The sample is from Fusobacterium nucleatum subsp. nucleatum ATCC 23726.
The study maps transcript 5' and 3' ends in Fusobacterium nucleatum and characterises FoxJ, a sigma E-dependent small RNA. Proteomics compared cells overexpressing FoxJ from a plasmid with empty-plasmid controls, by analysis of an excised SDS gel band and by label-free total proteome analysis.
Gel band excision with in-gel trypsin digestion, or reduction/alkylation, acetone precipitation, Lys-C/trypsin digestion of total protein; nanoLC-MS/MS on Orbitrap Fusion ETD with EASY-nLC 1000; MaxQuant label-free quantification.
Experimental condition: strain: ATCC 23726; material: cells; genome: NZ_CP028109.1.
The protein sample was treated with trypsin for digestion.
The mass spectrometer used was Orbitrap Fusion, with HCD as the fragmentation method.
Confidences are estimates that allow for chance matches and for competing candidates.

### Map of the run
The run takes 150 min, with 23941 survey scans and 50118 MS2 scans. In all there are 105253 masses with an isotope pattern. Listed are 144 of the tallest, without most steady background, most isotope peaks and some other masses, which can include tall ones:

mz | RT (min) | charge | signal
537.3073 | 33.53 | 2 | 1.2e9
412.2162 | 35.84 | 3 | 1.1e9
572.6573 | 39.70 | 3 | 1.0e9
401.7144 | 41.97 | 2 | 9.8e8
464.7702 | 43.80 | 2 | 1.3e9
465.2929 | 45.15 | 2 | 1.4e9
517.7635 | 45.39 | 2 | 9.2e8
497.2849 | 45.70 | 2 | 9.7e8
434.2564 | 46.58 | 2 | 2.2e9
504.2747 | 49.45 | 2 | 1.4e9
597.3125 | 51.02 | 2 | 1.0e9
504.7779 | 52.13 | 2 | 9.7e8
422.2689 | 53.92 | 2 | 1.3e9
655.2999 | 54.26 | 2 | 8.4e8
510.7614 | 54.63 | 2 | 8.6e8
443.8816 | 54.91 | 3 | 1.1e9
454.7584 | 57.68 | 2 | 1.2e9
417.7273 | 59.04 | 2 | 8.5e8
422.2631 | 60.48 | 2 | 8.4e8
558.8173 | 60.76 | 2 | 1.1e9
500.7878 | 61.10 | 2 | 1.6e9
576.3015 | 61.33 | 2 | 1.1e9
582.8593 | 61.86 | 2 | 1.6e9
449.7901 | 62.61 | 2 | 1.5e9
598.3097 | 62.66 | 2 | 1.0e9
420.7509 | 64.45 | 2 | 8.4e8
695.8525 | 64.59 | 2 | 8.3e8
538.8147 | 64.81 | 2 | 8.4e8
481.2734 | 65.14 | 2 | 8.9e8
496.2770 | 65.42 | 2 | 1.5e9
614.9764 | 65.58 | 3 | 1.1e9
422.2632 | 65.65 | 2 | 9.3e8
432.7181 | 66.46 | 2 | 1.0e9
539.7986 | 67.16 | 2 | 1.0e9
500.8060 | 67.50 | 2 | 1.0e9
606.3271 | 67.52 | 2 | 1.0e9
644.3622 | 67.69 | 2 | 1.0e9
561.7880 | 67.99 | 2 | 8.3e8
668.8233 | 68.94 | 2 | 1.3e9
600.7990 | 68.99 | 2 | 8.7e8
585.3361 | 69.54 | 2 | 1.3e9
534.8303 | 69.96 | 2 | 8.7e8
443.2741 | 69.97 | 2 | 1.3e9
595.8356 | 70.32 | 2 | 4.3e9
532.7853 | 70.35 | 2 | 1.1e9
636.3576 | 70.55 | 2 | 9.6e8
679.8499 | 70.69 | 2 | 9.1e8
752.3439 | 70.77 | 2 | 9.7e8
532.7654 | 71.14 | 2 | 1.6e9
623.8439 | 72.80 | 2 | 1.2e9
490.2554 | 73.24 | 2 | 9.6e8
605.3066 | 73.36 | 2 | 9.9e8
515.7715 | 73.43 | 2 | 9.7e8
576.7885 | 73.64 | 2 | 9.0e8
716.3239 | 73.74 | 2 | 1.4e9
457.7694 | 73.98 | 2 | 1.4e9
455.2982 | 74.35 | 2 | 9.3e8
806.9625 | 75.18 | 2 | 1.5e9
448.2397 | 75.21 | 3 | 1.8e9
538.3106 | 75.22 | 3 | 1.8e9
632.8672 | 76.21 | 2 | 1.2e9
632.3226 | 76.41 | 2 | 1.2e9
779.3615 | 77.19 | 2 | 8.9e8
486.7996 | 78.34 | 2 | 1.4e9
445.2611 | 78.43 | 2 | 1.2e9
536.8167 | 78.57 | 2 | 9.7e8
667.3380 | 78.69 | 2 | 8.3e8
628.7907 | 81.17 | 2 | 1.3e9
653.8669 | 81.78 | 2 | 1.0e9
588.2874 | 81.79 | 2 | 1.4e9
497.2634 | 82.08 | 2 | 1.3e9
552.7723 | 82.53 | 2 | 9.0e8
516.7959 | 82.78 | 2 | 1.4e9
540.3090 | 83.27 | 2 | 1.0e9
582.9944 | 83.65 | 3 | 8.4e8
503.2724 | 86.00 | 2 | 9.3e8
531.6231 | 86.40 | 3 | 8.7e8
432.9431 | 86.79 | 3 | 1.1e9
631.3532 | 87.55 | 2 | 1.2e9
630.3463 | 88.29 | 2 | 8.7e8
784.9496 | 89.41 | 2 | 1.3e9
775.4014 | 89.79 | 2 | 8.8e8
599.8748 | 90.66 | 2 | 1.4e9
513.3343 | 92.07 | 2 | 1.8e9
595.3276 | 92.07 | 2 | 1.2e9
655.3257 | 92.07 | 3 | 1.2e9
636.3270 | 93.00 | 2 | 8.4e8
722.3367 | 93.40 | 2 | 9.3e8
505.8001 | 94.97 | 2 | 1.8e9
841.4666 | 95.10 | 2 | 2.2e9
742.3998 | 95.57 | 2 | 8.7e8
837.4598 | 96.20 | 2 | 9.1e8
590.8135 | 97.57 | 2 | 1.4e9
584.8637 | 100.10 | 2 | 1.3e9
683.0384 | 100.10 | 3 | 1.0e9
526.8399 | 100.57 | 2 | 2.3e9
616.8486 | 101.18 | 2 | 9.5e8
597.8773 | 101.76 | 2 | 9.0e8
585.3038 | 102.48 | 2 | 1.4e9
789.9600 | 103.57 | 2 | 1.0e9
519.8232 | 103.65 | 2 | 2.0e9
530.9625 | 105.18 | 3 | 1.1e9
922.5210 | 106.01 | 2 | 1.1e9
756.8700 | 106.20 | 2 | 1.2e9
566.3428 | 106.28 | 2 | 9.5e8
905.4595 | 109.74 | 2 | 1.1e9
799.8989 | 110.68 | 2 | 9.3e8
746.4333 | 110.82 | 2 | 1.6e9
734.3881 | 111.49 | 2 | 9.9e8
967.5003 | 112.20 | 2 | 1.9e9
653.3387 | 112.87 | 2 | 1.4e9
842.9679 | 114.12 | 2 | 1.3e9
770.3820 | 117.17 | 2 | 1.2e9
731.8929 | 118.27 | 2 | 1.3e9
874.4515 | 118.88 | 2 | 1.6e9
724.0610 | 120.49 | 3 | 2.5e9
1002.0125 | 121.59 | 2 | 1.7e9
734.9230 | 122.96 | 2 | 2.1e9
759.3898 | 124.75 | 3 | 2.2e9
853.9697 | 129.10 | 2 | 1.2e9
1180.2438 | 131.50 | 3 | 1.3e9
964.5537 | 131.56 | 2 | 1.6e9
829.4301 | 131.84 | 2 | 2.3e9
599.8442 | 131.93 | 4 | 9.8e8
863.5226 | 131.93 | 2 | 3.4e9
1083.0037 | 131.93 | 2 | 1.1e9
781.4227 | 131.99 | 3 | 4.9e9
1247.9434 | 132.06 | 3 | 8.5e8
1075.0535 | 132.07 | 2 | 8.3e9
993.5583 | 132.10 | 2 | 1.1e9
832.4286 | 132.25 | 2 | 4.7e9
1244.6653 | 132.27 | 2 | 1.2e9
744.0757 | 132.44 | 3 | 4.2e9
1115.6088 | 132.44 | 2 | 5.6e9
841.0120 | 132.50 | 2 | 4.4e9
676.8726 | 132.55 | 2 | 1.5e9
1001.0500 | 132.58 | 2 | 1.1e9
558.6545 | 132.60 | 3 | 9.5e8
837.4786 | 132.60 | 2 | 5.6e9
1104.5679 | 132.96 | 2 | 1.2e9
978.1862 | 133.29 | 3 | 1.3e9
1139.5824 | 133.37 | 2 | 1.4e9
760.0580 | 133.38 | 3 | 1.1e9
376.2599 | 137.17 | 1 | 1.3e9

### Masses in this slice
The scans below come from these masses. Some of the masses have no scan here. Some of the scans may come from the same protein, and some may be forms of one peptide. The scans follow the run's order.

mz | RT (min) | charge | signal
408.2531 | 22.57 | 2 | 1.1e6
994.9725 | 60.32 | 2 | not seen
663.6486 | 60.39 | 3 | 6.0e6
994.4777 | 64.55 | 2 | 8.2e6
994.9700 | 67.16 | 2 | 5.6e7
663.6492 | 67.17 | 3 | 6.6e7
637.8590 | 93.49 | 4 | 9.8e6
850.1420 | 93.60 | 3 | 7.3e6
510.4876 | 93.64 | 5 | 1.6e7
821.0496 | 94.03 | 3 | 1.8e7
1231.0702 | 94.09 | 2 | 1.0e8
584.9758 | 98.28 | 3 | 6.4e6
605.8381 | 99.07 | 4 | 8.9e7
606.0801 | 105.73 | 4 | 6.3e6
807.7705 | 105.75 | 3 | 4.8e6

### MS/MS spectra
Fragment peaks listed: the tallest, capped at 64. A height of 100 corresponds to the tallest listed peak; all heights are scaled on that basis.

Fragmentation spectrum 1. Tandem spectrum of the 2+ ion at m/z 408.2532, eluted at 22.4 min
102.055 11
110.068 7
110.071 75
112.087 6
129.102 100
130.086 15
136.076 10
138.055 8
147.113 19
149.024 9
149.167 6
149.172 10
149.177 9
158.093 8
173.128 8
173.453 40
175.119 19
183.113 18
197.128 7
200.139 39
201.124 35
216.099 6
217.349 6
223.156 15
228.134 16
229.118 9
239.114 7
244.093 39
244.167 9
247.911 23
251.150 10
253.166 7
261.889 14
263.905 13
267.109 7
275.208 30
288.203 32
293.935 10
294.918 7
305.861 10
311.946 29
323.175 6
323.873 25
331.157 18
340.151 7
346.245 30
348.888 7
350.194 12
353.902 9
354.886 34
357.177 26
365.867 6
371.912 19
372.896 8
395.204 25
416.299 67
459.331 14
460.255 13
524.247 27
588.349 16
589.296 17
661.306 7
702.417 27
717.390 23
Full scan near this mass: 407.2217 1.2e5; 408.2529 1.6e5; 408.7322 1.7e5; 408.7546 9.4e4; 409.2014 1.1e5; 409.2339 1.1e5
Peaks accounted for:
immonium E	102.055
y1-H2O	129.102
y1-NH3	130.086
y1	147.113
a2	200.139
b2	228.134
y2	275.208
b3-NH3	340.151
y3	346.245
b3	357.177
y4	459.331
y6	702.417
Candidate sequences:
1. INEIAKK (confident)

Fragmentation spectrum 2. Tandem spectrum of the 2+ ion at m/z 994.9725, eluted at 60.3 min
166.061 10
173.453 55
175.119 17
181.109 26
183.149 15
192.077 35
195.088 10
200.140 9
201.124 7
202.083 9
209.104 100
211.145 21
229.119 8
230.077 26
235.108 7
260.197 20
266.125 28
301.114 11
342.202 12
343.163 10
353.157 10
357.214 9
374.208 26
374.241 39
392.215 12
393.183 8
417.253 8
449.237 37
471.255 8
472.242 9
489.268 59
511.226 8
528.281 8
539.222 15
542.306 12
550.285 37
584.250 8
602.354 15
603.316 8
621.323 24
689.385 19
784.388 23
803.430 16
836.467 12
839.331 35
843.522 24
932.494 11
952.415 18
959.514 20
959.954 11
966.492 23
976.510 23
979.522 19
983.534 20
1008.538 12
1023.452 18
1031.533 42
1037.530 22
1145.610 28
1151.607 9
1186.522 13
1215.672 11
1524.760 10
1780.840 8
Peaks accounted for:
a2	181.109
internal HG	195.088
internal SL	201.124
internal NS	202.083
b2	209.104
internal LN[Deamidated]	229.119
internal N[Deamidated]N	230.077
internal AY	235.108
y2	260.197
b3	266.125
internal GEN	301.114
internal LN[Deamidated]N	343.163
b4	353.157
y3-NH3	357.214
y3	374.241
y4-H2O	471.255
y4-NH3	472.242
y4	489.268
a6	511.226
b6	539.222
y5	602.354
y6	689.385
y7	803.430
b9	839.331
b10	952.415
y8	966.492
b11	1023.452
y9	1037.530
b12	1186.522
y17	1780.840
Candidate sequences:
1. AHGSGENGEIAYNSLN[Deamidated]NIK (confident)

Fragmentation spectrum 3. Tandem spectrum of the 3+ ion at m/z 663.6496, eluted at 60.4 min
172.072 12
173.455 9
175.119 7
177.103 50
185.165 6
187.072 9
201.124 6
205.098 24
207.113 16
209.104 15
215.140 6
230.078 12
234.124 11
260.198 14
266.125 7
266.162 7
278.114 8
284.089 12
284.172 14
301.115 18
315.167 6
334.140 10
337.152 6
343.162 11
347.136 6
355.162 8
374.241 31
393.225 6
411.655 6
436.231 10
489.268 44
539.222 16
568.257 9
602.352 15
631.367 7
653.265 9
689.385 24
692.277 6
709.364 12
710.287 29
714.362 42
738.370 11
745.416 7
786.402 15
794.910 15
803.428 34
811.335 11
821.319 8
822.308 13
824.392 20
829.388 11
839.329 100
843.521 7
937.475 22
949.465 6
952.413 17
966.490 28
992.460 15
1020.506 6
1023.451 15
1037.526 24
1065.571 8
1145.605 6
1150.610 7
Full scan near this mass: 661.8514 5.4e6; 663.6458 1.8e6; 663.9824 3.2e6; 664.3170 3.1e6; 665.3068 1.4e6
Same neutral mass as scan 2, at another charge and at about the same time. Recurring here: scan 2's y2, y3, y4, y5, y6, y7, y8 and y9.
Peaks accounted for:
internal NG	172.072
internal GE	187.072
internal SL	201.124
b2	209.104
internal N[Deamidated]N	230.078
y2	260.198
b3	266.125
internal YN	278.114
internal GEN	301.115
internal NSL	315.167
internal LN[Deamidated]N	343.162
b8-NH3++	347.136
y3	374.241
b9-NH3++	411.655
y4	489.268
b6	539.222
y5	602.352
b7	653.265
y6	689.385
b8-H2O	692.277
b8	710.287
y7-NH3	786.402
y7	803.428
a9	811.335
b9-H2O	821.319
b9-NH3	822.308
b9	839.329
y8-NH3	949.465
b10	952.413
y8	966.490
y9-NH3	1020.506
b11	1023.451
y9	1037.526
y10	1150.610
Candidate sequences:
1. AHGSGENGEIAYNSLN[Deamidated]NIK (fairly confident)
2. AHGSGENGEIAYNSLNN[Deamidated]IK (doubtful)
The peaks do not settle the modification site.

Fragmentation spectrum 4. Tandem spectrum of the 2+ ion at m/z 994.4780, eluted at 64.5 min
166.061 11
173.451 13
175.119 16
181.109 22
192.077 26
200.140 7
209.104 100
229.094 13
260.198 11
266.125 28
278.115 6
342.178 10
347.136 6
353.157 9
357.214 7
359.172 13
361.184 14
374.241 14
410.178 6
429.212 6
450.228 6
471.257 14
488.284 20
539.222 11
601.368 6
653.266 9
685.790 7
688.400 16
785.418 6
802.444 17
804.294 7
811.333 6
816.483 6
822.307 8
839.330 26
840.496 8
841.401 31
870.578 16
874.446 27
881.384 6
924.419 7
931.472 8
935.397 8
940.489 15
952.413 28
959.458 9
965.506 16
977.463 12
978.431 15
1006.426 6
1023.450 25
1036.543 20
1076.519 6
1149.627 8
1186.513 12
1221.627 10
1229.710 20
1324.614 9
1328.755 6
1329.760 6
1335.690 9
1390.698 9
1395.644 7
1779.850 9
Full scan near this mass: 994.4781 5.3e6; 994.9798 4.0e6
Against scan 3, this peptide measures about 0.99 Da lighter. The peaks in common include scan 3's b3, b6, b7, b9, b10, b11, y2 and y3. Moved by the same mass: scan 3's y4 to 488.284, y5 to 601.368, y6 to 688.400, y7 to 802.444, y8 to 965.506.
Peaks accounted for:
a2	181.109
b2	209.104
internal NN	229.094
y2	260.198
b3	266.125
internal YN	278.115
internal LNN	342.178
b4	353.157
y3-NH3	357.214
y3	374.241
b5	410.178
internal NSLN	429.212
y4-NH3	471.257
y4	488.284
b6	539.222
y5	601.368
b7	653.266
b14-NH3++	685.790
y6	688.400
y7-NH3	785.418
y7	802.444
a9	811.333
b9-NH3	822.307
b9	839.330
a10	924.419
b10	952.413
y8	965.506
b11-NH3	1006.426
b11	1023.450
y9	1036.543
y10	1149.627
b12	1186.513
y12	1335.690
y17	1779.850
Candidate sequences:
1. AHGSGENGEIAYNSLNNIK (confident)

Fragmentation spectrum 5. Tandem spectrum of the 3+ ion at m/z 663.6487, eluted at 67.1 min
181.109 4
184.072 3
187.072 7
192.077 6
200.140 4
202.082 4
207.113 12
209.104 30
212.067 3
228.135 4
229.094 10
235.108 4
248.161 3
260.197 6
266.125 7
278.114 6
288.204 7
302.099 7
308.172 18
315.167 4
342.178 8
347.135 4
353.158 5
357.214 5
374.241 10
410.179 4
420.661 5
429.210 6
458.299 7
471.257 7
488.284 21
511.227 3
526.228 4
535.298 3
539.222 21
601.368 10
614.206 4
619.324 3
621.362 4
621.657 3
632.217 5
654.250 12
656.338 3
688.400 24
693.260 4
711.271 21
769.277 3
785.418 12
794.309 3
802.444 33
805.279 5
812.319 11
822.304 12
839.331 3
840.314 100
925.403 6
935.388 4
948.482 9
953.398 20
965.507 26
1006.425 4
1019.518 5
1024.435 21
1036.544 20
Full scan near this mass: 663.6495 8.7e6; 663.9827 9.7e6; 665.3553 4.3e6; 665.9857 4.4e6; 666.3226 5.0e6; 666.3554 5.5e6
The same precursor as scan 3, but 7 min later. A modification may sit on another residue here, which would move the fragments between the two sites. The peaks in common include scan 3's b2, b3, b6, y2 and y3.
Peaks accounted for:
a2	181.109
internal NS-H2O	184.072
internal GE	187.072
internal LN-CO	200.140
internal NS	202.082
internal AY-CO	207.113
b2	209.104
internal LN	228.135
internal NN	229.094
internal AY	235.108
y2	260.197
b3	266.125
internal YN	278.114
internal GEN[Deamidated]	302.099
internal NSL	315.167
internal LNN	342.178
b8-H2O++	347.135
b4	353.158
y3-NH3	357.214
y3	374.241
b5	410.179
b9++	420.661
internal NSLN	429.210
y4-NH3	471.257
y4	488.284
a6	511.227
b6	539.222
y5	601.368
b7	654.250
y6	688.400
b8-H2O	693.260
b8	711.271
y7-NH3	785.418
y7	802.444
a9	812.319
b9-H2O	822.304
b9	840.314
a10	925.403
b10-H2O	935.388
y8-NH3	948.482
b10	953.398
y8	965.507
b11-H2O	1006.425
y9-NH3	1019.518
b11	1024.435
y9	1036.544
Candidate sequences:
1. AHGSGEN[Deamidated]GEIAYNSLNNIK (confident)

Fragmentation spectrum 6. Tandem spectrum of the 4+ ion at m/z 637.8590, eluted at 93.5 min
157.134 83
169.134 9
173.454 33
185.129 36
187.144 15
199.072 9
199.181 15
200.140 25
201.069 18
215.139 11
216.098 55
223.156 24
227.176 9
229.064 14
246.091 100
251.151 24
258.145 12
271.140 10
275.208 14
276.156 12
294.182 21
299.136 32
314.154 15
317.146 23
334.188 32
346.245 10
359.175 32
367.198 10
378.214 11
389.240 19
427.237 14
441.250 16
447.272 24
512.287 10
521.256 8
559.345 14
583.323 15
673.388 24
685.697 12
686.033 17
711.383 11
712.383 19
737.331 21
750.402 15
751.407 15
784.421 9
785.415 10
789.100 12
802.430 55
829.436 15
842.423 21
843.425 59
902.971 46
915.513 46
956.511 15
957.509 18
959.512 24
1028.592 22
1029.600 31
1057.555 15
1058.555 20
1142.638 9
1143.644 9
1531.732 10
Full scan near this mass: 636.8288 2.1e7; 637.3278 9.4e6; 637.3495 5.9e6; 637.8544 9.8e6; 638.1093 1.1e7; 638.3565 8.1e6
Peaks accounted for:
a2	157.134
b2	185.129
y2	275.208
y3	346.245
y18+++	685.697
y18+++ isotope	686.033
y13++	750.402
y15++	829.436
y16++	902.971
y17++	959.512
Candidate sequences:
1. AIIPVHIFGTPANMDRINEIAKK (fairly confident)
Likely co-fragmented peptide: MNLLENGLLEK, charge 2, m/z 637.35; its peaks: b2 246.091, y2 276.156, b3 359.175, y3 389.240, y5 559.345, y6 673.388, y7 802.430, y8 915.513, y9 1028.592, y10 1142.638

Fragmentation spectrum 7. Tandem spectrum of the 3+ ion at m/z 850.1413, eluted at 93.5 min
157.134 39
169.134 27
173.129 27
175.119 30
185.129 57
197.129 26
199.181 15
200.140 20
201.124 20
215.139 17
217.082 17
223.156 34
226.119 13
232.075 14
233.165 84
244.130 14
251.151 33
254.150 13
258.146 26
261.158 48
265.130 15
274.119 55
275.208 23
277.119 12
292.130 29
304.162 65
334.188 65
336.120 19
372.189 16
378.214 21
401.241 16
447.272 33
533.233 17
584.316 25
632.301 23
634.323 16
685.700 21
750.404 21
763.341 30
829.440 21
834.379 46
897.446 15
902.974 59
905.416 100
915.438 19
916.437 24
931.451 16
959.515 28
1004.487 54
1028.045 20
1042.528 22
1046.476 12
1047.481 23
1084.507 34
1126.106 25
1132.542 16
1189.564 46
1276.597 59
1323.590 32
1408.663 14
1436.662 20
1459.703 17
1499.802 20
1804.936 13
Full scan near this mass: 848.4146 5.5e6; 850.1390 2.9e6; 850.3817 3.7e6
The same neutral mass as scan 6, in a different charge state and at about the same time. Recurring here: that scan's b2, y2, y13++, y15++, y16++ and y17++.
Peaks accounted for:
a2	157.134
b2	185.129
y2	275.208
y13++	750.404
y15++	829.440
y16++	902.974
y17++	959.515
y18++	1028.045
y20++	1126.106
y13	1499.802
y16	1804.936
Candidate sequences:
1. AIIPVHIFGTPANMDRINEIAKK (fairly confident)

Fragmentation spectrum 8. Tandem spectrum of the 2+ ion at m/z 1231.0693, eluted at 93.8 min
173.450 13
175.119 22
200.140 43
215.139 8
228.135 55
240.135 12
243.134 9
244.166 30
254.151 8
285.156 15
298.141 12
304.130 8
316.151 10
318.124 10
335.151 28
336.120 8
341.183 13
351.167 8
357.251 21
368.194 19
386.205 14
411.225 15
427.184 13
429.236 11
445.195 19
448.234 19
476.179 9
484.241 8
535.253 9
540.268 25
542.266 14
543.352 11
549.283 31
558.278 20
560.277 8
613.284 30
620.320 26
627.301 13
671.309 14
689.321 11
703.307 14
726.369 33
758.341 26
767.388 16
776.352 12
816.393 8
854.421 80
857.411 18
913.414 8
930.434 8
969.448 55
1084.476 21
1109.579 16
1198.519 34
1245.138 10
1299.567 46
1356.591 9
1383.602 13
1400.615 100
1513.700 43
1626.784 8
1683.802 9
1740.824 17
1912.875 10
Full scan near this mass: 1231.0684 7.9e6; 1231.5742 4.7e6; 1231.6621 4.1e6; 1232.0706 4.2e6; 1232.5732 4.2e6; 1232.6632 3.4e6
Peaks accounted for:
y1	175.119
a2	200.140
internal IT	215.139
b2	228.135
b3	285.156
y2-NH3	318.124
y2	335.151
internal YGD	336.120
b4-H2O	368.194
b4	386.205
y3	448.234
y4	549.283
y5	620.320
b7-H2O	703.307
y6	767.388
y7	854.421
b10-H2O	930.434
y8	969.448
y9	1084.476
y10	1198.519
y11	1299.567
y12	1400.615
y13	1513.700
y14	1626.784
y15	1683.802
y16	1740.824
b19	1912.875
Candidate sequences:
1. NLGTYGDGGLITTNDDSFATIC[Carbamidomethyl]R (confident)

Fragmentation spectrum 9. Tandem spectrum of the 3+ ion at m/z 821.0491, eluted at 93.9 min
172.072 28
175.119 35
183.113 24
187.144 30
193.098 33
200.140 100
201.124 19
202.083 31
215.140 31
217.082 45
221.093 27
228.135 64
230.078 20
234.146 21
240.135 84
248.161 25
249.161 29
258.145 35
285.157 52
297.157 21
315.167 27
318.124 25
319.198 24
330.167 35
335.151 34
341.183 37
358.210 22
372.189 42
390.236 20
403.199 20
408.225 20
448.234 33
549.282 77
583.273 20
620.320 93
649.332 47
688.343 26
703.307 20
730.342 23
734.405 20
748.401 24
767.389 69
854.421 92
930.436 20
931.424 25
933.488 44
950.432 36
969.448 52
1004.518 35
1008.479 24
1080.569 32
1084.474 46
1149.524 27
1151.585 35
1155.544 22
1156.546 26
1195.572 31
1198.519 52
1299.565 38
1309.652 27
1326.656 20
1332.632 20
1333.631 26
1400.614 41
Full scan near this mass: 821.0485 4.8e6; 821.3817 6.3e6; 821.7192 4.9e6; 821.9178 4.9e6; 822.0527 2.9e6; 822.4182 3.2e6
Same neutral mass as scan 8, at another charge and at about the same time. Shared peaks include that scan's y5, y6, y7, y8, y9, y10, y11 and y12.
Peaks accounted for:
y1	175.119
internal IT-CO	187.144
a2	200.140
internal ND-CO	202.083
internal IT	215.140
b2	228.135
internal ND	230.078
b3	285.157
y2-NH3	318.124
y2	335.151
y3	448.234
y4	549.282
y5	620.320
b7-H2O	703.307
y6	767.389
y7	854.421
b10-H2O	930.436
b10-NH3	931.424
y8	969.448
y9	1084.474
y10	1198.519
y11	1299.565
y12	1400.614
Candidate sequences:
1. NLGTYGDGGLITTNDDSFATIC[Carbamidomethyl]R (confident)
Likely co-fragmented peptide: GYISAFANAVYQNPK, charge 2, m/z 821.92; its peaks: b2 221.093, y3 358.210, y5 649.332, y6 748.401, y9 1004.518, y10 1151.585, y12 1309.652

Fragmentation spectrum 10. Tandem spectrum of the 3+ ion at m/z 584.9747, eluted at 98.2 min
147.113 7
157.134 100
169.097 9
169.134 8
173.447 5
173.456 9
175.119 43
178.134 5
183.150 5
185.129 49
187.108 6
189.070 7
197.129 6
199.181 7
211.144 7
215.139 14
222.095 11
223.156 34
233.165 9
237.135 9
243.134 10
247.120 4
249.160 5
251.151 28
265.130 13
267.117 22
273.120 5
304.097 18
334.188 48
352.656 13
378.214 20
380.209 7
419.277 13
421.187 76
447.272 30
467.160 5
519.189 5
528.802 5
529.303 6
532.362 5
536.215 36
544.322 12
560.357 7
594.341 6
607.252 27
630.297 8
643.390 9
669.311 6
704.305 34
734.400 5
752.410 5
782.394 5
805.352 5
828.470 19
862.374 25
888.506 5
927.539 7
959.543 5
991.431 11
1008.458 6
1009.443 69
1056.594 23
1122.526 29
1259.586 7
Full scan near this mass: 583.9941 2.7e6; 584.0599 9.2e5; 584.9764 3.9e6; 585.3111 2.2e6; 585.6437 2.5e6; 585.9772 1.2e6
Relative to scan 7, this peptide measures about 795.50 Da lighter. Recurring here: that scan's b2. Moved by the same mass, divided by the ion's charge: scan 7's y13 to 704.305 (y6 here), y13++ to 352.656 (y6++ here), y16 to 1009.443 (y9 here), y18++ to 630.297 (y11++ here).
Peaks accounted for:
a2	157.134
internal PA	169.097
internal PV-CO	169.134
y1	175.119
internal IP-CO	183.150
b2	185.129
internal PV	197.129
internal IP	211.144
internal HI-CO	223.156
internal VH	237.135
internal HI	251.151
y2-NH3	273.120
internal PVH	334.188
y6++	352.656
y3	421.187
internal IPVH	447.272
y4-NH3	519.189
y4	536.215
internal PVHIF	594.341
y5	607.252
y11++	630.297
y6	704.305
y7	805.352
y8	862.374
y9-H2O	991.431
y9	1009.443
y10	1122.526
y11	1259.586
Candidate sequences:
1. AIIPVHIFGTPAN[Deamidated]MDR (confident)

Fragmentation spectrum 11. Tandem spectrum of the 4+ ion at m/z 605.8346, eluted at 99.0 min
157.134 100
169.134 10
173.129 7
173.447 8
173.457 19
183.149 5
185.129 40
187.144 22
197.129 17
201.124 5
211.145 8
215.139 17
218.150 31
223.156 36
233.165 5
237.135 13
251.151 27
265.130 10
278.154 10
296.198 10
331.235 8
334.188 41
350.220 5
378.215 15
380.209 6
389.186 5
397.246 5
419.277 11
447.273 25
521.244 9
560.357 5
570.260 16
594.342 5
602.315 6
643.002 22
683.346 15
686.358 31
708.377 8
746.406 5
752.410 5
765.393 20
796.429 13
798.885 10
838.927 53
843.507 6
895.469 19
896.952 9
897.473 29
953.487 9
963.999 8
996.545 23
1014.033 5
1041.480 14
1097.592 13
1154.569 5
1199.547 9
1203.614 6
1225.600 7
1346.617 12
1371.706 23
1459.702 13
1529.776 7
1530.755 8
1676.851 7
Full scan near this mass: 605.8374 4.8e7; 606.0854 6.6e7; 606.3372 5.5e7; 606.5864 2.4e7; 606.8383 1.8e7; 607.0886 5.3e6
Relative to scan 7, the neutral mass is about 128.09 Da lighter. Recurring here: scan 7's b2. Shifted by that mass, divided by the ion's charge: that scan's y13 to 1371.706 (y12 here), y13++ to 686.358 (y12++ here), y15++ to 765.393 (y14++ here), y16 to 1676.851 (y15 here), y16++ to 838.927 (y15++ here).
Peaks accounted for:
a2	157.134
internal PV-CO	169.134
internal IP-CO	183.149
b2	185.129
internal PV	197.129
y2-NH3	201.124
internal IP	211.145
y2	218.150
internal HI-CO	223.156
internal VH	237.135
internal HI	251.151
y3	331.235
internal PVH	334.188
internal VHI	350.220
internal IPVH	447.273
internal PVHIF	594.342
y10++	602.315
y17+++	643.002
y12++	686.358
y19+++	708.377
y14++	765.393
y15++	838.927
y7	843.507
y16++	895.469
y17++	963.999
y10	1203.614
y12	1371.706
y14	1529.776
y15	1676.851
Candidate sequences:
1. AIIPVHIFGTPANMDRINEIAK (confident)
Likely co-fragmented peptide: ITVTLIYEMK, charge 2, m/z 605.84; its peaks: b2 215.139, y2 278.154, y4 570.260, y5 683.346, y6 796.429, y7 897.473, y8 996.545, y9 1097.592

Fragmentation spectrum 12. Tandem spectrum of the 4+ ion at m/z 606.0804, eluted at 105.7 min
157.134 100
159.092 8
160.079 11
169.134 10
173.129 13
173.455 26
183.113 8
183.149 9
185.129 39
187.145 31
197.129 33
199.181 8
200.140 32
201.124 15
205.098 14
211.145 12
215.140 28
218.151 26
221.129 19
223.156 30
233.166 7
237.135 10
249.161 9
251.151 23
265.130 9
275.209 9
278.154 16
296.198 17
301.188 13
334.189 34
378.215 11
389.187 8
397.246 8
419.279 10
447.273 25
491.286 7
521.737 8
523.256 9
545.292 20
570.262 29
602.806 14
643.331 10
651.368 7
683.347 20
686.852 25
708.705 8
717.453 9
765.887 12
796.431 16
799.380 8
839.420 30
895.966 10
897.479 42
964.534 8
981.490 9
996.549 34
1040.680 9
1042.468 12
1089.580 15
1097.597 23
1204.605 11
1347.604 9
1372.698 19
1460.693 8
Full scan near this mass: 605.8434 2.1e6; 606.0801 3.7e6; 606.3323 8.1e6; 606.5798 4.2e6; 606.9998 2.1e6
Relative to scan 11, the neutral mass is about 0.98 Da heavier. Recurring here: that scan's b2 and y2. Shifted by that mass, divided by the ion's charge: scan 11's y10 to 1204.605, y10++ to 602.806, y12 to 1372.698, y12++ to 686.852, y14++ to 765.887.
Peaks accounted for:
a2	157.134
b2	185.129
y2-H2O	200.140
y2-NH3	201.124
y2	218.151
internal PVH	334.189
internal IPVH	447.273
y9++	545.292
y10++	602.806
y17+++	643.331
internal PVHIFG	651.368
y12++	686.852
y19+++	708.705
y14++	765.887
y15++	839.420
y16++	895.966
y9	1089.580
y10	1204.605
y12	1372.698
Candidate sequences:
1. AIIPVHIFGTPAN[Deamidated]MDRINEIAK (fairly confident)

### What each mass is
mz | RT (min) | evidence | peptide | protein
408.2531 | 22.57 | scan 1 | INEIAKK | degT
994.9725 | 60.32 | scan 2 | AHGSGENGEIAYNSLN[Deamidated]NIK | degT
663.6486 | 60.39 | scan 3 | AHGSGENGEIAYNSLN[Deamidated]NIK (site uncertain) | degT
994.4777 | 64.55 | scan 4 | AHGSGENGEIAYNSLNNIK | degT
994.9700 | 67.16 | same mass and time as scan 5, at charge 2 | AHGSGEN[Deamidated]GEIAYNSLNNIK | degT
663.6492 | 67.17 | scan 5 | AHGSGEN[Deamidated]GEIAYNSLNNIK | degT
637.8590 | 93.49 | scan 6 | AIIPVHIFGTPANMDRINEIAKK | degT
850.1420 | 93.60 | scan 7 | AIIPVHIFGTPANMDRINEIAKK | degT
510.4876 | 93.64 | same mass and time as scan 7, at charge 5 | AIIPVHIFGTPANMDRINEIAKK | degT
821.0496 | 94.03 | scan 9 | NLGTYGDGGLITTNDDSFATIC[Carbamidomethyl]R | degT
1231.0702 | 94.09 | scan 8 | NLGTYGDGGLITTNDDSFATIC[Carbamidomethyl]R | degT
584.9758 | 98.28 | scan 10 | AIIPVHIFGTPAN[Deamidated]MDR | degT
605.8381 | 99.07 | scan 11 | AIIPVHIFGTPANMDRINEIAK | degT
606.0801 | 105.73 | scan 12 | AIIPVHIFGTPAN[Deamidated]MDRINEIAK | degT
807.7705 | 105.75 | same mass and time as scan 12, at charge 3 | AIIPVHIFGTPAN[Deamidated]MDRINEIAK | degT

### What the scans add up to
- Scans 1, 2, 3, 4, 5, 6, 7, 8, 9, 10, 11 and 12: 6 peptides of DegT/DnrJ/EryC1/StrS aminotransferase family protein (degT, D5RFH1). These scans cover residues 134-156, 194-216 and 220-238 of its 402 residues.